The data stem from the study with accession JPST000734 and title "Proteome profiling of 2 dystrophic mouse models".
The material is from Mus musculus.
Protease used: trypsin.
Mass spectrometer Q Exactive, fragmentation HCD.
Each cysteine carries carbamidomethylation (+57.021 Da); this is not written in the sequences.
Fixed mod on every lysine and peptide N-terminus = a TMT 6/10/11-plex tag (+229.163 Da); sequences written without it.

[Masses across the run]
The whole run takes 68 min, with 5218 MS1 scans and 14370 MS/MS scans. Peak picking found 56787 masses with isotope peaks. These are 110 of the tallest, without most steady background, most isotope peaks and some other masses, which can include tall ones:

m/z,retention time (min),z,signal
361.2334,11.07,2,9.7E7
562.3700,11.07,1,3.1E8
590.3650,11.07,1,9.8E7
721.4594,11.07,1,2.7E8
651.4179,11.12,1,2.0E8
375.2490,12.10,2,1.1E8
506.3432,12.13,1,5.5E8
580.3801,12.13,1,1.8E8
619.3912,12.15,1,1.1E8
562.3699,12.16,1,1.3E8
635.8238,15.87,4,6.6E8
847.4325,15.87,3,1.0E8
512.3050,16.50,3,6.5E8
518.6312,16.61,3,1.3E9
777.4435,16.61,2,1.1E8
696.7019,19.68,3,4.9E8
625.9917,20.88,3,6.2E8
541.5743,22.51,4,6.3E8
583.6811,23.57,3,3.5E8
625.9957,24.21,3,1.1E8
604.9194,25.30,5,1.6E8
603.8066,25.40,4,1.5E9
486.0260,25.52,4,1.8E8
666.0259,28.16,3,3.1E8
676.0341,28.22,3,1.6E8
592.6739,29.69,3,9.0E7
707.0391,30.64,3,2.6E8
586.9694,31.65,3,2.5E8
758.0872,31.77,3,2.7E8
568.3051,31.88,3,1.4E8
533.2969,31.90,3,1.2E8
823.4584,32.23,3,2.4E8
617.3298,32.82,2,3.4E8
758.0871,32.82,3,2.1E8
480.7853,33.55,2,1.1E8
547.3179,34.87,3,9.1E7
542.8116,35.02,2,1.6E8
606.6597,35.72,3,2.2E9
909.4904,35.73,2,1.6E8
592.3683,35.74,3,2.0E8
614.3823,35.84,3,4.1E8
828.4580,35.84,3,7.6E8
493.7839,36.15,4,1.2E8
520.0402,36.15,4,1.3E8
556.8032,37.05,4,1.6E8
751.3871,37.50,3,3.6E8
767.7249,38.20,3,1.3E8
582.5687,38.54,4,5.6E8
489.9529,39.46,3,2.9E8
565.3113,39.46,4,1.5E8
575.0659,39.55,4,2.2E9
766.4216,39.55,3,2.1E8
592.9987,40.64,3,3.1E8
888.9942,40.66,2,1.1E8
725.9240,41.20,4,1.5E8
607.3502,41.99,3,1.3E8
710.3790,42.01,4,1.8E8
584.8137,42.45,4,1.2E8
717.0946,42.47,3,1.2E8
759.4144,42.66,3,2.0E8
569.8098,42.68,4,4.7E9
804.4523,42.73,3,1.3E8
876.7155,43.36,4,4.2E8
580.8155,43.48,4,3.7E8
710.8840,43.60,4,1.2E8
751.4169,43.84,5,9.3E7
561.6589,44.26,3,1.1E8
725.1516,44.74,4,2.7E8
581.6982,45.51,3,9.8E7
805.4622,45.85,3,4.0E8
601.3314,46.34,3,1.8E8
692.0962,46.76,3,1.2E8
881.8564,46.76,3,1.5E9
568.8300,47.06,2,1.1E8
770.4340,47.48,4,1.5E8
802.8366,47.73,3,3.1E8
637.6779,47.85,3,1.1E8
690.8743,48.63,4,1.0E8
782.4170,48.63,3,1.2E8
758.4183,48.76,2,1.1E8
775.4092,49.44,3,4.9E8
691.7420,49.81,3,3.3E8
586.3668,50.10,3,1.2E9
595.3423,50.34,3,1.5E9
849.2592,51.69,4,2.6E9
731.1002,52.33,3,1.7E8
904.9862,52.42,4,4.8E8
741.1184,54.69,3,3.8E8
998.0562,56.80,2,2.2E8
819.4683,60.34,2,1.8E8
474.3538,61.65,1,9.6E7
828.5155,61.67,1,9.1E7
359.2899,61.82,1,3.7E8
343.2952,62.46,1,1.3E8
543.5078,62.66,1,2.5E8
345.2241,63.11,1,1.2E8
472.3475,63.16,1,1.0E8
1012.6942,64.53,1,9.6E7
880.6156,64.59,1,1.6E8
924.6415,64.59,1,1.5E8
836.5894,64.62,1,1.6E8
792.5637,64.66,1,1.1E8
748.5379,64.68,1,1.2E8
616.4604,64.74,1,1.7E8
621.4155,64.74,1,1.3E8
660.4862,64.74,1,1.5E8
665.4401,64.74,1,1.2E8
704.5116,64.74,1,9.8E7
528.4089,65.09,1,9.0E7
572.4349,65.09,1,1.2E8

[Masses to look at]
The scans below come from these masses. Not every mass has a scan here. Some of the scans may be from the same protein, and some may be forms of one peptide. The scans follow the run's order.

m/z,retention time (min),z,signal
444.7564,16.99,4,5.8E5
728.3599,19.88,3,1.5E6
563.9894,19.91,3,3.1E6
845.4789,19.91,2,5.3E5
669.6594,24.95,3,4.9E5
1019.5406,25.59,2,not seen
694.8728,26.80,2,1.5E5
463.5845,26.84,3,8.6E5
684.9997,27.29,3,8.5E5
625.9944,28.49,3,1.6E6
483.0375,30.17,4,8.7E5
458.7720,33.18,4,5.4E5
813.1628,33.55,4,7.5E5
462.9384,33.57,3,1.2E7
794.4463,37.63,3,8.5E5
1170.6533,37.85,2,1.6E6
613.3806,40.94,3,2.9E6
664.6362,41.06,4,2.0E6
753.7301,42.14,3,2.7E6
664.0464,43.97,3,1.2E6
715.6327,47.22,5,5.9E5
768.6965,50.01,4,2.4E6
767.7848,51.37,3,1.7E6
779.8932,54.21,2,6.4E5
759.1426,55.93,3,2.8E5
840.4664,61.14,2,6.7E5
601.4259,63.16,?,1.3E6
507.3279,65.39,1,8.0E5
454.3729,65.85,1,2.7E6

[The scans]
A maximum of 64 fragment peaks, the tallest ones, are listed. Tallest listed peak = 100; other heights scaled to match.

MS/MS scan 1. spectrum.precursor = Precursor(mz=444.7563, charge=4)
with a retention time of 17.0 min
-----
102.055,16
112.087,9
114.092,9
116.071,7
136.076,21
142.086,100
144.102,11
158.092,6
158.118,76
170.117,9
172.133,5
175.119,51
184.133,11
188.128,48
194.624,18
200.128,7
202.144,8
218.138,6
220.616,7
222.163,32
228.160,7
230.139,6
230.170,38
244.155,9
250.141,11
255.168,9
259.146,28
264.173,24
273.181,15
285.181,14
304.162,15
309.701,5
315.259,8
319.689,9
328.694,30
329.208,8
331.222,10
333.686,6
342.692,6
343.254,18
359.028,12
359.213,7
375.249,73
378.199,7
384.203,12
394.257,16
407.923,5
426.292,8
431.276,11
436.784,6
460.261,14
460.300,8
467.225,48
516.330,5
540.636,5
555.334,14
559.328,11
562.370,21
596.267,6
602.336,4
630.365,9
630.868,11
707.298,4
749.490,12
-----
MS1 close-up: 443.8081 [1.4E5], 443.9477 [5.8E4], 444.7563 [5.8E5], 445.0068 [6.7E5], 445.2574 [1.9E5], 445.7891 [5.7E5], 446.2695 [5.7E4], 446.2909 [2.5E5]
Ions assigned: y1 at 175.119; y2 at 331.222; y3++ at 194.624; y4++ at 259.146; b1 at 359.213; b2 at 460.261; b3 at 559.328; b7++ at 630.365; y1-NH3 at 158.092; y4-H2O++ at 250.141; imm(E) at 102.055; imm(R-NH3) at 112.087; intact tag at 230.170; b7++ iso1 at 630.868
Likeliest peptide: ETVVKEDEGRR
How sure: 99%
Alternative assignments: none
Source protein: Tyrosine-protein kinase BAZ1B (Baz1b, Q9Z277)

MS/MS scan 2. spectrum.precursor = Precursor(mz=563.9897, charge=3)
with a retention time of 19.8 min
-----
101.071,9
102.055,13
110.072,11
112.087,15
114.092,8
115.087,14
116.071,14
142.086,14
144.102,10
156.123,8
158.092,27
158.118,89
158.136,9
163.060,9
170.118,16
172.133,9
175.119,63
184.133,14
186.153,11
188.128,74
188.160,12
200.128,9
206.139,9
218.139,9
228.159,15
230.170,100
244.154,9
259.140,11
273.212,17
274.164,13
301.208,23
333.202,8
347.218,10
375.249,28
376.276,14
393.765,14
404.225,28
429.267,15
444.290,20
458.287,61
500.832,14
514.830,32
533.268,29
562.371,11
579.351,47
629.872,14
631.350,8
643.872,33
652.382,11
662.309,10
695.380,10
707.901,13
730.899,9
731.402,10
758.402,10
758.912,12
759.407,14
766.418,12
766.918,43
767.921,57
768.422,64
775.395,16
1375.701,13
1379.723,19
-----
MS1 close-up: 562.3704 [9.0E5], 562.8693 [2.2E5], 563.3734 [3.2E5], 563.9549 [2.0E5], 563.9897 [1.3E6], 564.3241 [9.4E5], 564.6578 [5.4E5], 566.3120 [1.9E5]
Ions assigned: y1 at 175.119; y3 at 404.225; y4 at 533.268; y5 at 662.309; y6 at 775.395; y8++ at 631.350; y9++ at 695.380; b1 at 301.208; b2 at 429.267; b3++ at 393.765; b4++ at 458.287; b5++ at 514.830; b6++ at 579.351; b7++ at 643.872; b8++ at 707.901; y1-NH3 at 158.092; y2-NH3 at 259.140; a1 at 273.212; imm(Q) at 101.071; imm(E) at 102.055; imm(R-NH3) at 112.087; intact tag at 230.170
Likeliest peptide: AQKELEEQTR
How sure: 99%
Alternative assignments: none
Source protein: Radixin (Rdx, P26043)

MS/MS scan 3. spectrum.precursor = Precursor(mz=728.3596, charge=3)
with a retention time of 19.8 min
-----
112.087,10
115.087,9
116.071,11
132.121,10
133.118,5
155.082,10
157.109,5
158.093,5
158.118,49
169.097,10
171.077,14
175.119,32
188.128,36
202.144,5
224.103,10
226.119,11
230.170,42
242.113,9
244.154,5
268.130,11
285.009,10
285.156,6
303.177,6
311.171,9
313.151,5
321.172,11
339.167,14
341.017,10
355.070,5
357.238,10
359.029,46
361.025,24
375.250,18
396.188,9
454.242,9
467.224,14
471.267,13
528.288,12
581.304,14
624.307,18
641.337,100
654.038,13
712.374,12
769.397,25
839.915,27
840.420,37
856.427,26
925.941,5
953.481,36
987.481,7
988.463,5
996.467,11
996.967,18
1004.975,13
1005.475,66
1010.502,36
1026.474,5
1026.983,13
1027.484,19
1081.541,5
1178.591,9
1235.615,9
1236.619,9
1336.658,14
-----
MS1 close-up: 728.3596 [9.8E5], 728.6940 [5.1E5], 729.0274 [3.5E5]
Ions assigned: no assignments
Likeliest peptide: unassigned

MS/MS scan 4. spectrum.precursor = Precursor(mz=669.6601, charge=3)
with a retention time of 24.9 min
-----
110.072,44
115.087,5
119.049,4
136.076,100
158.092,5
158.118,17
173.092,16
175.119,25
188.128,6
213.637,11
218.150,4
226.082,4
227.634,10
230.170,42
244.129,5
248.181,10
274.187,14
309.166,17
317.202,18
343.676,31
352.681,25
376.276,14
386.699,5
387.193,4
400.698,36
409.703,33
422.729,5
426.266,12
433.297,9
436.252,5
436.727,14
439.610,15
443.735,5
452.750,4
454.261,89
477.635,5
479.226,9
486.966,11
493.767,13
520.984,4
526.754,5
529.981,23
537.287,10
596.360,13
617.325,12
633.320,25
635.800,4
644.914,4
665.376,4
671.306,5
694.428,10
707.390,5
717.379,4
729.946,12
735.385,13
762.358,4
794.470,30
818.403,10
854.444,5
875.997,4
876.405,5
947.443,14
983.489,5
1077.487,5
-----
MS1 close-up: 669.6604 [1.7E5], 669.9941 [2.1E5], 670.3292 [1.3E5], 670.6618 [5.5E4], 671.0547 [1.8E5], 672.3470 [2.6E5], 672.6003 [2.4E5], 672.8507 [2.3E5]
Ions assigned: y1 at 175.119; y2 at 274.187; y5 at 633.320; y6 at 762.358; y7 at 876.405; y8 at 947.443; b1 at 317.202; b2 at 454.261; b2++ at 227.634; b3 at 617.325; b3++ at 309.166; b4++ at 352.681; b5 at 818.403; b5++ at 409.703; y1-NH3 at 158.092; b2-H2O at 436.252; b4-H2O++ at 343.676; b5-H2O++ at 400.698; a2 at 426.266; imm(H) at 110.072; imm(Y) at 136.076; intact tag at 230.170
Likeliest peptide: SHYSNIEANESEE[Methyl]VR
How sure: 45%
Alternative assignments: SHYSNIEANESE[Methyl]EVR, 45%
The fragments leave the site open.
Source protein: Calpain small subunit 1 (Capns1, O88456)

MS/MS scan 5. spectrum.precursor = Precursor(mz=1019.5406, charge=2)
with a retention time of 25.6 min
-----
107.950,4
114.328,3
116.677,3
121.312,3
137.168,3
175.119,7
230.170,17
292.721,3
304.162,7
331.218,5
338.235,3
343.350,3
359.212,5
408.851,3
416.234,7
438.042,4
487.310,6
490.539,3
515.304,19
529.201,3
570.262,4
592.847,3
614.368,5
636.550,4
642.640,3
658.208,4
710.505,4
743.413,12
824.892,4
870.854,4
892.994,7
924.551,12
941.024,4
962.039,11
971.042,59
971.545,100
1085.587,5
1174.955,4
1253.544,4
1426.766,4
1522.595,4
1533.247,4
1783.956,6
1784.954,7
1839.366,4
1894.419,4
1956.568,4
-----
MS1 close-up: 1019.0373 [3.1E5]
Ions assigned: no assignments
Likeliest peptide: none found

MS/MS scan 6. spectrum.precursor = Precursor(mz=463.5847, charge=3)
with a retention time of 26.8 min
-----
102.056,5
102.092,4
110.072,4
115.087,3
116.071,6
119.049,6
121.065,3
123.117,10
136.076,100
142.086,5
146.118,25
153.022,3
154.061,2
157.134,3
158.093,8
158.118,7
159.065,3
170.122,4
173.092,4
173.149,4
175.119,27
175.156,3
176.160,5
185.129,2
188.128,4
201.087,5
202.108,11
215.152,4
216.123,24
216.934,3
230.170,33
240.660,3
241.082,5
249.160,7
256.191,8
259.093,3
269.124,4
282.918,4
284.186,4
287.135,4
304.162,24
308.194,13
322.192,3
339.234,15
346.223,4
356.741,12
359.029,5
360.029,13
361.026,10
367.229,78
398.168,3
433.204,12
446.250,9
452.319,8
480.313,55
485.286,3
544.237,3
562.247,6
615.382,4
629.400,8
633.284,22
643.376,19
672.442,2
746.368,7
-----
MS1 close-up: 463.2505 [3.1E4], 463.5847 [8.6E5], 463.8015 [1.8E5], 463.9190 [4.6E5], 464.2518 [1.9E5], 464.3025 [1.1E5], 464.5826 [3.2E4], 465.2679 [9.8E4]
Ions assigned: y1 at 175.119; y2 at 304.162; y3 at 433.204; y4 at 562.247; y5 at 633.284; y6 at 746.368; b1 at 367.229; b2 at 480.313; b2++ at 240.660; b3 at 643.376; b3++ at 322.192; y1-NH3 at 158.093; y2-NH3 at 287.135; y4-H2O at 544.237; a1 at 339.234; a2 at 452.319; a3 at 615.382; int. LA-CO at 157.134; int. AE-CO at 173.092; int. LA at 185.129; int. AE at 201.087; int. EE-H2O at 241.082; int. EE at 259.093; imm(E) at 102.056; imm(H) at 110.072; imm(Y) at 136.076; intact tag at 230.170
Likeliest peptide: HLYLAEEER
How sure: 99%
Alternative assignments: none
Source protein: Thyroid transcription factor 1-associated protein 26 (Ccdc59, Q8R2N0)

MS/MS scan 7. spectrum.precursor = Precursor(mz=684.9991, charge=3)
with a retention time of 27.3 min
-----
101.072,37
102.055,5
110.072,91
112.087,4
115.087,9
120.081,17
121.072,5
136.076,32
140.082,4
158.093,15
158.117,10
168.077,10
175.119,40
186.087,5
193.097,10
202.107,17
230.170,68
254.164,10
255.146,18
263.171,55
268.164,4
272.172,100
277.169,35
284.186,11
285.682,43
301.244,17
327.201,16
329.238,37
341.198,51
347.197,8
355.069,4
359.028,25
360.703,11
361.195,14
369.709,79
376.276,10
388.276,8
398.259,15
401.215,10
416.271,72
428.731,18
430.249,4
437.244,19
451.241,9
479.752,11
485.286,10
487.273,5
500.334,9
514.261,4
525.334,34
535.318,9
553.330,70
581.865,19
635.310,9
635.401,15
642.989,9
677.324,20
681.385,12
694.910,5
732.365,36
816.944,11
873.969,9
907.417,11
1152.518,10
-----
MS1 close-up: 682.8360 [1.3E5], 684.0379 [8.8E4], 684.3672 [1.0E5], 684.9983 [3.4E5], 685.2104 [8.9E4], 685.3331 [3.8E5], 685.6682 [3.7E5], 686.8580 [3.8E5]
Ions assigned: y1 at 175.119; y2 at 272.172; y3 at 401.215; y5 at 677.324; y7 at 907.417; y10 at 1152.518; b1 at 329.238; b2 at 416.271; b3 at 553.330; b3++ at 277.169; b4 at 681.385; b4++ at 341.198; b5++ at 369.709; b6++ at 451.241; b7++ at 479.752; y1-NH3 at 158.093; y2-H2O at 254.164; y2-NH3 at 255.146; b2-H2O at 398.259; b3-H2O at 535.318; b3-H2O++ at 268.164; b5-H2O++ at 360.703; b5-NH3++ at 361.195; b8-H2O++ at 514.261; a1 at 301.244; a2 at 388.276; a3 at 525.334; int. QG at 186.087; imm(Q) at 101.072; imm(E) at 102.055; imm(H) at 110.072; imm(R-NH3) at 112.087; imm(F) at 120.081; imm(Y) at 136.076; intact tag at 230.170
Likeliest peptide: VSHQGYGSTTEFEEPR
How sure: 99%
Alternative assignments: none
Source protein: Alpha-2-macroglobulin receptor-associated protein (Lrpap1, P55302)

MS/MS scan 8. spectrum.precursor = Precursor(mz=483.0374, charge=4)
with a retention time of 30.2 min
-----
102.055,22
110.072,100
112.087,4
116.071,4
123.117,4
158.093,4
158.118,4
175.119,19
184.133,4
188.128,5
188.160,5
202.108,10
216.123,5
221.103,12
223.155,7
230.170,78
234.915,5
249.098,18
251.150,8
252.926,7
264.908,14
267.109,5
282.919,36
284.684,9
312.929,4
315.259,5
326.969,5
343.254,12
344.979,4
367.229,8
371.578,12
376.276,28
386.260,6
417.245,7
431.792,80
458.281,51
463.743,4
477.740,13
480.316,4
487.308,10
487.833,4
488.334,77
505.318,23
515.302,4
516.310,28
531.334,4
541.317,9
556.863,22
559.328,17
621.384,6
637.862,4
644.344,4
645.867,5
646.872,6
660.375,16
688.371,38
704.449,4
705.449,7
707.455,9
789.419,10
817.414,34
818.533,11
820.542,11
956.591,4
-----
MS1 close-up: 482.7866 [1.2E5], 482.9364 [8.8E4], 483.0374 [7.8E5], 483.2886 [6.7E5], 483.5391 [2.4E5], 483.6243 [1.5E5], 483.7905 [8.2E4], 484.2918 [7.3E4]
Ions assigned: y1 at 376.276; y2 at 505.318; y3++ at 431.792; y4++ at 488.334; y5++ at 556.863; y5+++ at 371.578; y6++ at 621.384; b1 at 343.254; b2 at 458.281; b3 at 559.328; b4 at 688.371; b5 at 817.414; b6++ at 477.740; y2-H2O at 487.308; b3-H2O at 541.317; a1 at 315.259; a3 at 531.334; a4 at 660.375; a5 at 789.419; int. HL-CO at 223.155; int. EH-H2O at 249.098; int. HL at 251.150; int. EH at 267.109; imm(E) at 102.055; imm(H) at 110.072; intact tag at 230.170
Likeliest peptide: LDTEEHLKEK
How sure: 99%
Alternative assignments: none
Source protein: Polyribonucleotide nucleotidyltransferase 1, mitochondrial (Pnpt1, Q8K1R3)

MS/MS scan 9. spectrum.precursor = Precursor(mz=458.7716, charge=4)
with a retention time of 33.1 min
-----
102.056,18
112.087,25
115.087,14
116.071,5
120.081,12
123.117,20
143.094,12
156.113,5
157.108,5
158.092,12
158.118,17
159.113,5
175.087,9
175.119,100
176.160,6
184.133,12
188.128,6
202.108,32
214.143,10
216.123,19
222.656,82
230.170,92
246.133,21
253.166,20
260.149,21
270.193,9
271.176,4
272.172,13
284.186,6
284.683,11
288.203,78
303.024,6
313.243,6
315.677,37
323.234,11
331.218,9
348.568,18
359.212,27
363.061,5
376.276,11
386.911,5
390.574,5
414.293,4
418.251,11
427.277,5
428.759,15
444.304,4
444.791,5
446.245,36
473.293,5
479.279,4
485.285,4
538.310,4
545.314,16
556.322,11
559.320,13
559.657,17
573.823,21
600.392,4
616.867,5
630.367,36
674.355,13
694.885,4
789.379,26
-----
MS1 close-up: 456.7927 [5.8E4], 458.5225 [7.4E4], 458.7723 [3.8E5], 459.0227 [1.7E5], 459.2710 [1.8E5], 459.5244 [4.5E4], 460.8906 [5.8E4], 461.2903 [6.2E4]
Ions assigned: y1 at 175.119; y2 at 331.218; y3 at 444.304; y3++ at 222.656; y6+++ at 348.568; y7+++ at 386.911; b1 at 359.212; b2 at 446.245; b3 at 545.314; b4 at 674.355; b5 at 789.379; b6++ at 573.823; b7++ at 630.367; b8++ at 694.885; y1-H2O at 157.108; y1-NH3 at 158.092; y3-NH3 at 427.277; y3-NH3++ at 214.143; y4-NH3 at 556.322; a2 at 418.251; int. LR at 270.193; int. DK at 473.293; int. KLE at 600.392; imm(E) at 102.056; imm(R-NH3) at 112.087; intact tag at 230.170
Likeliest peptide: ESVEDKLELRR
How sure: 99%
Alternative assignments: none
Source protein: THO complex subunit 7 homolog (Thoc7, Q7TMY4)

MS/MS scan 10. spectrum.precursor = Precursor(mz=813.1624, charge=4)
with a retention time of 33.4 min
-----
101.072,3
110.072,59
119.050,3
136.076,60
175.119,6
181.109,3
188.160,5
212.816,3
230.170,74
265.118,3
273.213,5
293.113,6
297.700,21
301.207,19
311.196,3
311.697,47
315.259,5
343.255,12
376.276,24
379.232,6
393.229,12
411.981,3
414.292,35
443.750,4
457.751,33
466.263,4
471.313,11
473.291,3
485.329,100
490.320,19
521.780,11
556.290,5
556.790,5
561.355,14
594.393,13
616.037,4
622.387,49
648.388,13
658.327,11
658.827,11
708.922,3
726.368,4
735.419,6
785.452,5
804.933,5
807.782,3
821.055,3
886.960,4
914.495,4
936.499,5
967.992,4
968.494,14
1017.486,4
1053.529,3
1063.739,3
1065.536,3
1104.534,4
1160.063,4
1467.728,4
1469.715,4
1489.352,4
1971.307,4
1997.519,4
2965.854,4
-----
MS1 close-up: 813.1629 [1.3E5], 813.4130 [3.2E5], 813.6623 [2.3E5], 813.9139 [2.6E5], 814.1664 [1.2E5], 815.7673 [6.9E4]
Ions assigned: y1 at 376.276; y2 at 490.320; y3 at 561.355; y4 at 648.388; y5 at 735.419; y7 at 936.499; y8 at 1065.536; y11++ at 804.933; y13++ at 967.992; b1 at 301.207; b2 at 414.292; b3 at 485.329; b4 at 622.387; b4++ at 311.697; b5 at 785.452; b5++ at 393.229; b6 at 914.495; b6++ at 457.751; b7++ at 521.780; b10++ at 658.327; y2-NH3 at 473.291; y17-NH3++ at 1160.063; b8-H2O++ at 556.290; a1 at 273.213; a4 at 594.393; int. YE-CO at 265.118; int. YE at 293.113; imm(Q) at 101.072; imm(H) at 110.072; imm(Y) at 136.076; intact tag at 230.170; b8-H2O++ iso1 at 556.790; b10++ iso1 at 658.827
Likeliest peptide: AIAHYEQSADYYKGEESNSSANK
How sure: 99%
Alternative assignments: none
Source protein: Alpha-soluble NSF attachment protein (Napa, Q9DB05) (or a close relative)

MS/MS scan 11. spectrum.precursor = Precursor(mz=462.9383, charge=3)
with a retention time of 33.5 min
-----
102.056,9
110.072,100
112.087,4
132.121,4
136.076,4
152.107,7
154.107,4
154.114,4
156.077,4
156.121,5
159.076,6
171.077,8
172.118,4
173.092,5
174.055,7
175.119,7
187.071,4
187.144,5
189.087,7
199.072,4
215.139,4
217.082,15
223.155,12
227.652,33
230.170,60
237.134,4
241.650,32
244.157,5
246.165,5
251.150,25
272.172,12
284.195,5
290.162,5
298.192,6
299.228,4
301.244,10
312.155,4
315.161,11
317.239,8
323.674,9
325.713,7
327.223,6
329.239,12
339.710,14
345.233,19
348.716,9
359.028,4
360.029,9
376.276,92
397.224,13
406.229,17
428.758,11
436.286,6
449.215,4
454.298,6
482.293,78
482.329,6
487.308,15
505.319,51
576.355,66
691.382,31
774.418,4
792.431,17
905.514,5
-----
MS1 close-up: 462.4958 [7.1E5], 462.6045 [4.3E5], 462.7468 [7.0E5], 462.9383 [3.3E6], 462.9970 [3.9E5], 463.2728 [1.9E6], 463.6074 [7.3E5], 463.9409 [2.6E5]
Ions assigned: y1 at 376.276; y2 at 505.319; y3 at 576.355; y4 at 691.382; y5 at 792.431; y6 at 905.514; b1 at 329.239; b2 at 482.293; b2++ at 241.650; b3++ at 298.192; b4++ at 348.716; b5++ at 406.229; y2-H2O at 487.308; y2-H2O++ at 244.157; y5-H2O at 774.418; b4-H2O++ at 339.710; b5-H2O++ at 397.224; a1 at 301.244; a2 at 454.298; int. DA-CO at 159.076; int. DA at 187.071; int. LT-CO at 187.144; int. TD-CO at 189.087; int. TD-H2O at 199.072; int. LT at 215.139; int. TD at 217.082; imm(E) at 102.056; imm(H) at 110.072; intact tag at 230.170
Likeliest peptide: VH[Oxidation]LTDAEK
How sure: 75%
Alternative assignments: none
Source protein: Hemoglobin subunit beta-1 (Hbb-b1, P02088) (or a close relative), if the peptide is right

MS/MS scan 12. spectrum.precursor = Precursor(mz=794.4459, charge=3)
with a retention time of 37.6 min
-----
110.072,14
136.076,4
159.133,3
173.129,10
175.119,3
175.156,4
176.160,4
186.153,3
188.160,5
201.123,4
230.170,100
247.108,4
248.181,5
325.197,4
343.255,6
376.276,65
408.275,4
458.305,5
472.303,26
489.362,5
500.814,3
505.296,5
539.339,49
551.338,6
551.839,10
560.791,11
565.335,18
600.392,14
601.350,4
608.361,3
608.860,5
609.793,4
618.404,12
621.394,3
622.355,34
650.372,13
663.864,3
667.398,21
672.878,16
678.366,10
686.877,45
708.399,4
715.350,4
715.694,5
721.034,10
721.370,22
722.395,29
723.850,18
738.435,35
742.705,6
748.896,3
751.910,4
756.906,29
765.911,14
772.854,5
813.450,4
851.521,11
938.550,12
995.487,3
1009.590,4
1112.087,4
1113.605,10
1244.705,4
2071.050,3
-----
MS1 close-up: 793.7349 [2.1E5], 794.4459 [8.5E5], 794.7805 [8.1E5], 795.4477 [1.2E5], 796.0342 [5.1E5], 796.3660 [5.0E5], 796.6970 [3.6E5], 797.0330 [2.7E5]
Ions assigned: y1 at 376.276; y2 at 539.339; y3 at 667.398; y4 at 738.435; y5 at 851.521; y6 at 938.550; y7 at 1009.590; y7++ at 505.296; b1 at 343.255; b4++ at 472.303; b5++ at 500.814; b6++ at 565.335; b7++ at 622.355; b8++ at 686.877; b9++ at 722.395; b10++ at 765.911; y3-NH3 at 650.372; b8-NH3++ at 678.366; b10-H2O++ at 756.906; b11-H2O++ at 813.450; int. SL-CO at 173.129; int. SL at 201.123; int. KNE at 601.350; imm(Y) at 136.076; intact tag at 230.170
Likeliest peptide: LKNEGENEASLAQYK
How sure: 99%
Alternative assignments: none
Source protein: Small ribosomal subunit protein mS35 (Mrps35, Q8BJZ4)

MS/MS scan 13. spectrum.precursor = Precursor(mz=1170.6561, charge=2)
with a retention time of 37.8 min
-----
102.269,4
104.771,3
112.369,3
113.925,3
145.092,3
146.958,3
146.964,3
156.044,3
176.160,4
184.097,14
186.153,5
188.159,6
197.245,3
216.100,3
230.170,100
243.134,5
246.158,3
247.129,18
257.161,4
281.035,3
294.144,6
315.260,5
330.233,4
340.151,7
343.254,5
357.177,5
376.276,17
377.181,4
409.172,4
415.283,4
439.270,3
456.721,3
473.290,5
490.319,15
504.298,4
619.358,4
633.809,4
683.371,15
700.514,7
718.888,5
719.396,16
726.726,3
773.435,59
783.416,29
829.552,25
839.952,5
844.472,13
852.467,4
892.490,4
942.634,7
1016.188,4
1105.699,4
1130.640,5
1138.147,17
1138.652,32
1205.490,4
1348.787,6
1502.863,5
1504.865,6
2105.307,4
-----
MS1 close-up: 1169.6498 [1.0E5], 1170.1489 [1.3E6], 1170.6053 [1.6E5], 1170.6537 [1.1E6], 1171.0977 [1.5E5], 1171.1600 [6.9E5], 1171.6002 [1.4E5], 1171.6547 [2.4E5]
Ions assigned: y1 at 376.276; y2 at 490.319; y3 at 619.358; y5 at 773.435; y6 at 844.472; b1 at 343.254; b2 at 700.514; b3 at 829.552; b4 at 942.634; b5 at 1105.699; b7 at 1348.787; y2-NH3 at 473.290; b9-CH4SO at 1502.863; a1 at 315.260; parent-CH4SO++ at 1138.147; intact tag at 230.170; parent-CH4SO++ iso1 at 1138.652
Likeliest peptide: LKEIYENM[Oxidation]APGENK picked at isotope +1
How sure: 98%
Alternative assignments: none
Source protein: 26S proteasome non-ATPase regulatory subunit 2 (Psmd2, Q8VDM4)

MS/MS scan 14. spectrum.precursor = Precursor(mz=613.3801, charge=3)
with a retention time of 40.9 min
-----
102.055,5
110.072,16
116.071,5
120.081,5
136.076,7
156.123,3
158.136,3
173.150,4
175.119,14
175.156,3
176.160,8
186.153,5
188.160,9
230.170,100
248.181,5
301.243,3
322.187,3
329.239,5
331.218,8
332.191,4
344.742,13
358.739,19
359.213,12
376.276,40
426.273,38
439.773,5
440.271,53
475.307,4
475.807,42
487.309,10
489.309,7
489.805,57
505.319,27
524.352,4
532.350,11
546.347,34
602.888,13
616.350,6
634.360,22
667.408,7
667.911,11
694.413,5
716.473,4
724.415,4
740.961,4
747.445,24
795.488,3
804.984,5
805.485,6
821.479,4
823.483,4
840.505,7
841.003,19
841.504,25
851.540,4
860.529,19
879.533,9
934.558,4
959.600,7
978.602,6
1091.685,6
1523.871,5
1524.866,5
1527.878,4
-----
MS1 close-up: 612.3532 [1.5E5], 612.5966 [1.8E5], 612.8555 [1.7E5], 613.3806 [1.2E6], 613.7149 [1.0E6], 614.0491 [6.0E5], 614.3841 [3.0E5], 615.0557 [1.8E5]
Ions assigned: y1 at 376.276; y2 at 505.319; y3 at 634.360; y4 at 747.445; y5 at 860.529; y6 at 959.600; b1 at 359.213; b2 at 716.473; b2++ at 358.739; b3 at 879.533; b3++ at 440.271; b4 at 978.602; b4++ at 489.805; b5 at 1091.685; b5++ at 546.347; b6++ at 602.888; b7++ at 667.408; y2-H2O at 487.309; y3-H2O at 616.350; a1 at 331.218; a3 at 851.540; int. YVLL at 489.309; imm(E) at 102.055; imm(Y) at 136.076; intact tag at 230.170; b7++ iso1 at 667.911
Likeliest peptide: EKYVLLEEK
How sure: 99%
Alternative assignments: none
Source protein: Alpha-2-macroglobulin receptor-associated protein (Lrpap1, P55302)

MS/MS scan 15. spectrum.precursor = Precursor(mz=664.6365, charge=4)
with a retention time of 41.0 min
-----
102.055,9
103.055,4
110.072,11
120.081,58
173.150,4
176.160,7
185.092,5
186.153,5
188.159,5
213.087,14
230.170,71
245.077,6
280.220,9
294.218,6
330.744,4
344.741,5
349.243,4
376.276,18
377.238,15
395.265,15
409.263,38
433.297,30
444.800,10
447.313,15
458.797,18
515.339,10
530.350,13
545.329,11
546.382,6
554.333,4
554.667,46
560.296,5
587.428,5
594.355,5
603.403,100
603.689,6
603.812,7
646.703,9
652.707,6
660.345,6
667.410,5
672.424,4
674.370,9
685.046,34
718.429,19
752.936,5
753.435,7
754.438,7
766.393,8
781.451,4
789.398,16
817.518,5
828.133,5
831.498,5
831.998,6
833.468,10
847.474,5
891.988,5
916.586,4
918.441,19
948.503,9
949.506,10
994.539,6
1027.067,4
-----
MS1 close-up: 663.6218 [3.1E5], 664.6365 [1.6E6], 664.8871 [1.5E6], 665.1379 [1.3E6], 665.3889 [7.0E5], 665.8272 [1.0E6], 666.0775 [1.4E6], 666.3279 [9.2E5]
Ions assigned: y1 at 376.276; y2 at 433.297; y3 at 546.382; y4 at 603.403; y5 at 718.429; y6 at 847.474; y7 at 994.539; b1 at 587.428; b1++ at 294.218; b2++ at 344.741; b3 at 817.518; b3++ at 409.263; b4 at 916.586; b4++ at 458.797; b5++ at 515.339; b8++ at 831.498; b8+++ at 554.667; b9+++ at 603.689; b10+++ at 646.703; b11++ at 1027.067; b11+++ at 685.046; int. ED at 245.077; imm(E) at 102.055; imm(F) at 120.081; intact tag at 230.170; b8++ iso1 at 831.998
Likeliest peptide: KTEVLCKDFEDGIGK
How sure: 99%
Alternative assignments: none
Source protein: Carnitine O-palmitoyltransferase 2, mitochondrial (Cpt2, P52825) (or a close relative)

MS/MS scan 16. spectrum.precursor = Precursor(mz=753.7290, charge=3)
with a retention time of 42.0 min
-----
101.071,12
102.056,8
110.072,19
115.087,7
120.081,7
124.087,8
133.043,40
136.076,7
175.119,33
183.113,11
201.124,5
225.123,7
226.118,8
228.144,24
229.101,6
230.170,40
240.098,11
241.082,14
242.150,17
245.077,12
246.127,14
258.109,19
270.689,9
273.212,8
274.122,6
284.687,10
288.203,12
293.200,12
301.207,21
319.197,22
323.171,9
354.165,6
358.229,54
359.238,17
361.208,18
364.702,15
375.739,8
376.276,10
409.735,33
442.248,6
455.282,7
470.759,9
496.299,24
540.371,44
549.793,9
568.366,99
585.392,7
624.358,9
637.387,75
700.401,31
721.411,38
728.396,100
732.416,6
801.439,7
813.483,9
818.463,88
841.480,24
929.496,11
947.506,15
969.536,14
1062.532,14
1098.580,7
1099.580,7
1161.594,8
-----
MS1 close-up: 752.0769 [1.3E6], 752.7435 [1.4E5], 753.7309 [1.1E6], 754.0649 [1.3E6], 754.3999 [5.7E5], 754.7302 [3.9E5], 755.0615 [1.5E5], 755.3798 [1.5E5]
Ions assigned: y1 at 175.119; y2 at 288.203; y3 at 359.238; y4 at 496.299; y5 at 624.358; y6 at 721.411; y6++ at 361.208; y7 at 818.463; y7++ at 409.735; y8 at 947.506; y9 at 1062.532; y10 at 1161.594; b1 at 301.207; b2 at 358.229; b3 at 455.282; b4 at 568.366; b5 at 728.396; b6 at 841.480; b7 at 969.536; b8 at 1098.580; y7-NH3 at 801.439; y8-H2O at 929.496; a1 at 273.212; a4 at 540.371; a5 at 700.401; a6 at 813.483; int. PQ at 226.118; int. QE-H2O at 240.098; int. LQ at 242.150; int. DE at 245.077; int. LC-CO at 246.127; int. QE at 258.109; int. LC at 274.122; int. PPQ at 323.171; imm(Q) at 101.071; imm(E) at 102.056; imm(H) at 110.072; imm(C(cam)) at 133.043; intact tag at 230.170; b8 iso1 at 1099.580
Likeliest peptide: AGPLCLQEVDEPPQHALR
How sure: 99%
Alternative assignments: none
Source protein: Phosphatidylethanolamine-binding protein 1 (Pebp1, P70296)

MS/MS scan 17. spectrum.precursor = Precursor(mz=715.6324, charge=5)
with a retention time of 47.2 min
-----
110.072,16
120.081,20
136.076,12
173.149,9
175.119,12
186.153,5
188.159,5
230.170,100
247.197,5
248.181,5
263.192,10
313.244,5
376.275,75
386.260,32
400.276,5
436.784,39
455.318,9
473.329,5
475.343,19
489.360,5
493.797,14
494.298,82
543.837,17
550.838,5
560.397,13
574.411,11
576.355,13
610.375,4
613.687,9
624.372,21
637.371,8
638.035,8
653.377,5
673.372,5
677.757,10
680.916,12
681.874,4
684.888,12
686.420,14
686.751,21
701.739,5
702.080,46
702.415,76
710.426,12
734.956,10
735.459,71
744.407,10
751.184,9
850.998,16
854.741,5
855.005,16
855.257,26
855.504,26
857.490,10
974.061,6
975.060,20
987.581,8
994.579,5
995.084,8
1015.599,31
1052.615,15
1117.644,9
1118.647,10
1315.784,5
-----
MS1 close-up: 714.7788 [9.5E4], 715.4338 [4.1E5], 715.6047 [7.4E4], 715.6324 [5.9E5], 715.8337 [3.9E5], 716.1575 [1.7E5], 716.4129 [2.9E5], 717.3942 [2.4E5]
Ions assigned: y1 at 376.275; y2 at 475.343; y3 at 574.411; y7 at 1015.599; y9++ at 735.459; y11++ at 857.490; b2 at 400.276; b4++ at 436.784; b5 at 987.581; b5++ at 494.298; b6++ at 550.838; b7++ at 624.372; b8++ at 680.916; b13++ at 1052.615; b13+++ at 702.080; int. PK at 455.318; int. AKED at 673.372; imm(F) at 120.081; intact tag at 230.170; b13+++ iso1 at 702.415
Likeliest peptide: GLKDDLFLAAKEDPKPSQEVVK picked at isotope +1
How sure: 99%
Alternative assignments: none
Source protein: Histone-lysine N-methyltransferase Smyd1 (Smyd1, P97443)

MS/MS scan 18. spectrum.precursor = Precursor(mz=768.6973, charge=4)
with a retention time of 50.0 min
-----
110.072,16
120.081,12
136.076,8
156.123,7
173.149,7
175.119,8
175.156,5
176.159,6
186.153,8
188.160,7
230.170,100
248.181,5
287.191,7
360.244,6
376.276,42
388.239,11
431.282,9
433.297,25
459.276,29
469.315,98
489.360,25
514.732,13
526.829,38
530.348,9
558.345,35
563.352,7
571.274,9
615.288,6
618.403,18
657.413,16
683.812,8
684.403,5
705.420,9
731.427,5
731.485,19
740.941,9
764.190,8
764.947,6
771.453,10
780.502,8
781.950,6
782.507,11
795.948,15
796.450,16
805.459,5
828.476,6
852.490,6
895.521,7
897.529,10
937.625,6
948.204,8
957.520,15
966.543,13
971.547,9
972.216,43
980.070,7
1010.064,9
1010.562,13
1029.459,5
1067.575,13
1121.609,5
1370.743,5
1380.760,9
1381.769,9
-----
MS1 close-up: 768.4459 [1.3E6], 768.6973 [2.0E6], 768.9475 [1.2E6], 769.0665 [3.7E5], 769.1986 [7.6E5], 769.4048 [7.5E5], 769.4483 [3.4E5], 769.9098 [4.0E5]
Ions assigned: no assignments
Likeliest peptide: no reliable match

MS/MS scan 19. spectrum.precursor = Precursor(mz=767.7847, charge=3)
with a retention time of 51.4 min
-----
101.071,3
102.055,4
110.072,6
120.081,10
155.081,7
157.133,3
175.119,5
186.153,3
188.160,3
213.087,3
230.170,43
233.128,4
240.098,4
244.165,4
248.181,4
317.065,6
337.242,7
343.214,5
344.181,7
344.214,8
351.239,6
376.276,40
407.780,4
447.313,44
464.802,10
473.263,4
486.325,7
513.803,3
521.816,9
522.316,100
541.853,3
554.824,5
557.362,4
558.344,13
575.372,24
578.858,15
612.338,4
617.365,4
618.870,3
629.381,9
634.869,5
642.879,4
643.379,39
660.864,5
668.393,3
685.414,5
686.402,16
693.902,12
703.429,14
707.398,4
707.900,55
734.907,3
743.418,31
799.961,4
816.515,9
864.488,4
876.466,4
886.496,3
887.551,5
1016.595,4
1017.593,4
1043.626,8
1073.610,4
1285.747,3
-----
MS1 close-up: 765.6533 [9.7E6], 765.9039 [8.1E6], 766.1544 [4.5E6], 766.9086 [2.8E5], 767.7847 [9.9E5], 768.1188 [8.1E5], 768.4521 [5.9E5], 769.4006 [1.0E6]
Ions assigned: y1 at 376.276; y2 at 447.313; y3 at 575.372; y4 at 703.429; y5 at 816.515; y6 at 887.551; y7 at 1016.595; b1 at 344.214; b2++ at 351.239; b3++ at 407.780; b4++ at 464.802; b5 at 1043.626; b5++ at 522.316; b6++ at 578.858; b7 at 1285.747; b7++ at 643.379; b8++ at 707.900; b9++ at 743.418; b10++ at 799.961; y3-H2O at 557.362; y3-NH3 at 558.344; y4-H2O at 685.414; y4-NH3 at 686.402; b5-NH3++ at 513.803; b7-NH3++ at 634.869; b9-NH3++ at 734.907; imm(Q) at 101.071; imm(E) at 102.055; intact tag at 230.170; y7 iso1 at 1017.593
Likeliest peptide: NKLNDLEEALQQAK
How sure: 99%
Alternative assignments: none
Source protein: Keratin, type II cytoskeletal 2 epidermal (KRT2, P35908, Homo sapiens) (or a close relative), a common contaminant

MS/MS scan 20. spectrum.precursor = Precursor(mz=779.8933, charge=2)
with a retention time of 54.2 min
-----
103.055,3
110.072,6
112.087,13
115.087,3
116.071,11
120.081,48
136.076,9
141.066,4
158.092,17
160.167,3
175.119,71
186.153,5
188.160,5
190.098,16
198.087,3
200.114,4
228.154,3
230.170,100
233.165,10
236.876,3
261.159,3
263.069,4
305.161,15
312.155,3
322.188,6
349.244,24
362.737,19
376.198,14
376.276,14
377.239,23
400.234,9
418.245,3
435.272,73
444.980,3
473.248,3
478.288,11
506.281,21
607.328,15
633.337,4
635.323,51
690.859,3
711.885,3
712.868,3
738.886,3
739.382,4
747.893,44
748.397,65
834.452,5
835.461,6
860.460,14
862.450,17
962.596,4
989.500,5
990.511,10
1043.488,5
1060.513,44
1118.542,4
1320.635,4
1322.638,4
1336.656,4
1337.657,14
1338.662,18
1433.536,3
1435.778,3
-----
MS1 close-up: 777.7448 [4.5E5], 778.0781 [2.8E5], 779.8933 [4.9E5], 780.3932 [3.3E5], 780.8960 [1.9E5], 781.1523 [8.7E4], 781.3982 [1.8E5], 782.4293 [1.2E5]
Ions assigned: y1 at 175.119; y2 at 322.188; y3 at 435.272; b1 at 377.239; b2 at 506.281; b3 at 635.323; b5 at 862.450; y1-NH3 at 158.092; y2-NH3 at 305.161; y3-NH3 at 418.245; y5-CH4SO at 633.337; y7-CH4SO at 860.460; y8-CH4SO at 989.500; y9-CH4SO at 1118.542; b7-CH4SO at 1060.513; a1 at 349.244; a2 at 478.288; a3 at 607.328; a5 at 834.452; parent-CH4SO++ at 747.893; int. LF-CO at 233.165; int. LF at 261.159; int. M[Oxidation]D at 263.069; imm(R-NH3) at 112.087; imm(F) at 120.081; intact tag at 230.170; parent-CH4SO++ iso1 at 748.397
Likeliest peptide: FEELNM[Oxidation]DLFR
How sure: 99%
Alternative assignments: none
Source protein: Endoplasmic reticulum chaperone BiP (Hspa5, P20029)

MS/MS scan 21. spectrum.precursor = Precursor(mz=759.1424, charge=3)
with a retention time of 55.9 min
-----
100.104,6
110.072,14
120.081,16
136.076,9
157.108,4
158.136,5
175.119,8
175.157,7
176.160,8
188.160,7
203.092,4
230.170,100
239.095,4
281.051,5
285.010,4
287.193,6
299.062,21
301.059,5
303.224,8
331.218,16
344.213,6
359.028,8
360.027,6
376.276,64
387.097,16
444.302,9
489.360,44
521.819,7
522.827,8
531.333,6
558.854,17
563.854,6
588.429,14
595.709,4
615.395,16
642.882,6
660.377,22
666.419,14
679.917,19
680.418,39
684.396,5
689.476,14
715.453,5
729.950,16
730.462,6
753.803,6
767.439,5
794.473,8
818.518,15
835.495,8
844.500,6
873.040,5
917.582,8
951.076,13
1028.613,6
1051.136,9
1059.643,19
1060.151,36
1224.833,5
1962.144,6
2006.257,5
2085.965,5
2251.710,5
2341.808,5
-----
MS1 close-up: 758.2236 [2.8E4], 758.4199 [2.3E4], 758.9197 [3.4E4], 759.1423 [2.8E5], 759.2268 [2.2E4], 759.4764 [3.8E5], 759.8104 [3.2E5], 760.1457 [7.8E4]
Ions assigned: y1 at 376.276; y2 at 489.360; y3 at 588.429; y4 at 689.476; y5 at 818.518; y6 at 917.582; y11++ at 873.040; b1 at 331.218; b2 at 444.302; b3 at 531.333; b4 at 660.377; b6++ at 558.854; b7++ at 615.395; b8++ at 679.917; b11++ at 844.500; y7-H2O at 1028.613; b11-H2O++ at 835.495; a1 at 303.224; intact tag at 230.170
Likeliest peptide: TLSEVKLEVETVIK
How sure: 99%
Alternative assignments: none
Source protein: Utrophin (Utrn, E9Q6R7)

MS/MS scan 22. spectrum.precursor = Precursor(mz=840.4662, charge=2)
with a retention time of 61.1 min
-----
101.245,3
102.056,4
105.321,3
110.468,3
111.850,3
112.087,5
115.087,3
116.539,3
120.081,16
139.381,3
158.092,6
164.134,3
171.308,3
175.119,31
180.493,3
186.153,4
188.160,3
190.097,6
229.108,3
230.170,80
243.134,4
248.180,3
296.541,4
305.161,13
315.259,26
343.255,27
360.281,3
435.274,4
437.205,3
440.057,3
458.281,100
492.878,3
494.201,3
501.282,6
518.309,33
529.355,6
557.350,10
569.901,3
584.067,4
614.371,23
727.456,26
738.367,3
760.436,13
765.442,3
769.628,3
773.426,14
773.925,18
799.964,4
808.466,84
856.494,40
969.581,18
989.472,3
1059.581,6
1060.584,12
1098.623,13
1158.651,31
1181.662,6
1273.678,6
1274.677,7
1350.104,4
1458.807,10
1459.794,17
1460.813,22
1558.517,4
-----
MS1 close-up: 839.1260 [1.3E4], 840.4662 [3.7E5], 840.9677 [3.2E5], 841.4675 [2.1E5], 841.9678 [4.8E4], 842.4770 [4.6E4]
Ions assigned: y1 at 175.119; y3 at 435.274; b1 at 343.255; b2 at 458.281; b3 at 557.350; b4 at 614.371; b5 at 727.456; b6 at 856.494; b7 at 969.581; b8 at 1098.623; y1-NH3 at 158.092; y2-NH3 at 305.161; y4-CH4SO at 518.309; y6-CH4SO at 760.436; y9-CH4SO at 1059.581; y10-CH4SO at 1158.651; y11-CH4SO at 1273.678; b9-CH4SO at 1181.662; a1 at 315.259; a3 at 529.355; parent-CH4SO++ at 808.466; int. LE at 243.134; imm(E) at 102.056; imm(R-NH3) at 112.087; imm(F) at 120.081; intact tag at 230.170; y11-CH4SO iso1 at 1274.677
Likeliest peptide: LDVGLELEM[Oxidation]LFR
How sure: 99%
Alternative assignments: none
Source protein: Sarcalumenin (Srl, Q7TQ48)

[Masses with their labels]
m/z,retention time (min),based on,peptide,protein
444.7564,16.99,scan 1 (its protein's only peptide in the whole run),ETVVKEDEGRR,Baz1b (rests on one peptide)
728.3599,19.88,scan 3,no label,-
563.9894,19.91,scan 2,AQKELEEQTR,Rdx
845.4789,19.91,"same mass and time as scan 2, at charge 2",AQKELEEQTR,Rdx
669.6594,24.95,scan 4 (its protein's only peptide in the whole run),SHYSNIEANESEE[Methyl]VR (site uncertain),Capns1 (rests on one peptide)
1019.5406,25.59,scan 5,no label,-
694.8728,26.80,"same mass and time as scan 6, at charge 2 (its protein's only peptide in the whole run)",HLYLAEEER,Ccdc59 (rests on one peptide)
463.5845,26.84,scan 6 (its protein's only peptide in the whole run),HLYLAEEER,Ccdc59 (rests on one peptide)
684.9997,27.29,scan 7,VSHQGYGSTTEFEEPR,Lrpap1
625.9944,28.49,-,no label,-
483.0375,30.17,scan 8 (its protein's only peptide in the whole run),LDTEEHLKEK,Pnpt1 (rests on one peptide)
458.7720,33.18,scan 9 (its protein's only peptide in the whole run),ESVEDKLELRR,Thoc7 (rests on one peptide)
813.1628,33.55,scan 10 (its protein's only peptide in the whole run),AIAHYEQSADYYKGEESNSSANK,Napa (or a close relative) (rests on one peptide)
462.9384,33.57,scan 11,VH[Oxidation]LTDAEK (uncertain),"Hbb-b1 (or a close relative), if the peptide is right"
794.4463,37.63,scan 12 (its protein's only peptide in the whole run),LKNEGENEASLAQYK,Mrps35 (rests on one peptide)
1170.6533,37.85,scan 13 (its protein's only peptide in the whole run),LKEIYENM[Oxidation]APGENK picked at isotope +1,Psmd2 (rests on one peptide)
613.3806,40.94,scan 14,EKYVLLEEK,Lrpap1
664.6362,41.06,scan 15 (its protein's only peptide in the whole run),KTEVLCKDFEDGIGK,Cpt2 (or a close relative) (rests on one peptide)
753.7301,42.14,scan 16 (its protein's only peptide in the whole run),AGPLCLQEVDEPPQHALR,Pebp1 (rests on one peptide)
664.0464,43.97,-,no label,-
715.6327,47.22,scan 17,GLKDDLFLAAKEDPKPSQEVVK picked at isotope +1,Smyd1
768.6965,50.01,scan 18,no label,-
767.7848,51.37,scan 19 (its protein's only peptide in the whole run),NKLNDLEEALQQAK,"KRT2 of Homo sapiens (or a close relative), a contaminant (rests on one peptide)"
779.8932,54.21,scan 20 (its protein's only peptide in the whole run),FEELNM[Oxidation]DLFR,Hspa5 (rests on one peptide)
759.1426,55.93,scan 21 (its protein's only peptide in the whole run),TLSEVKLEVETVIK,Utrn (rests on one peptide)
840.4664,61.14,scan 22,LDVGLELEM[Oxidation]LFR,Srl
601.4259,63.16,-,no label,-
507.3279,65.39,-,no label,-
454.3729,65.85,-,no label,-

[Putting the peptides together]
- Scans 7 and 14: 2 peptides of Alpha-2-macroglobulin receptor-associated protein (Lrpap1, P55302). These scans cover residues 244-259 and 325-333 of its 360 residues.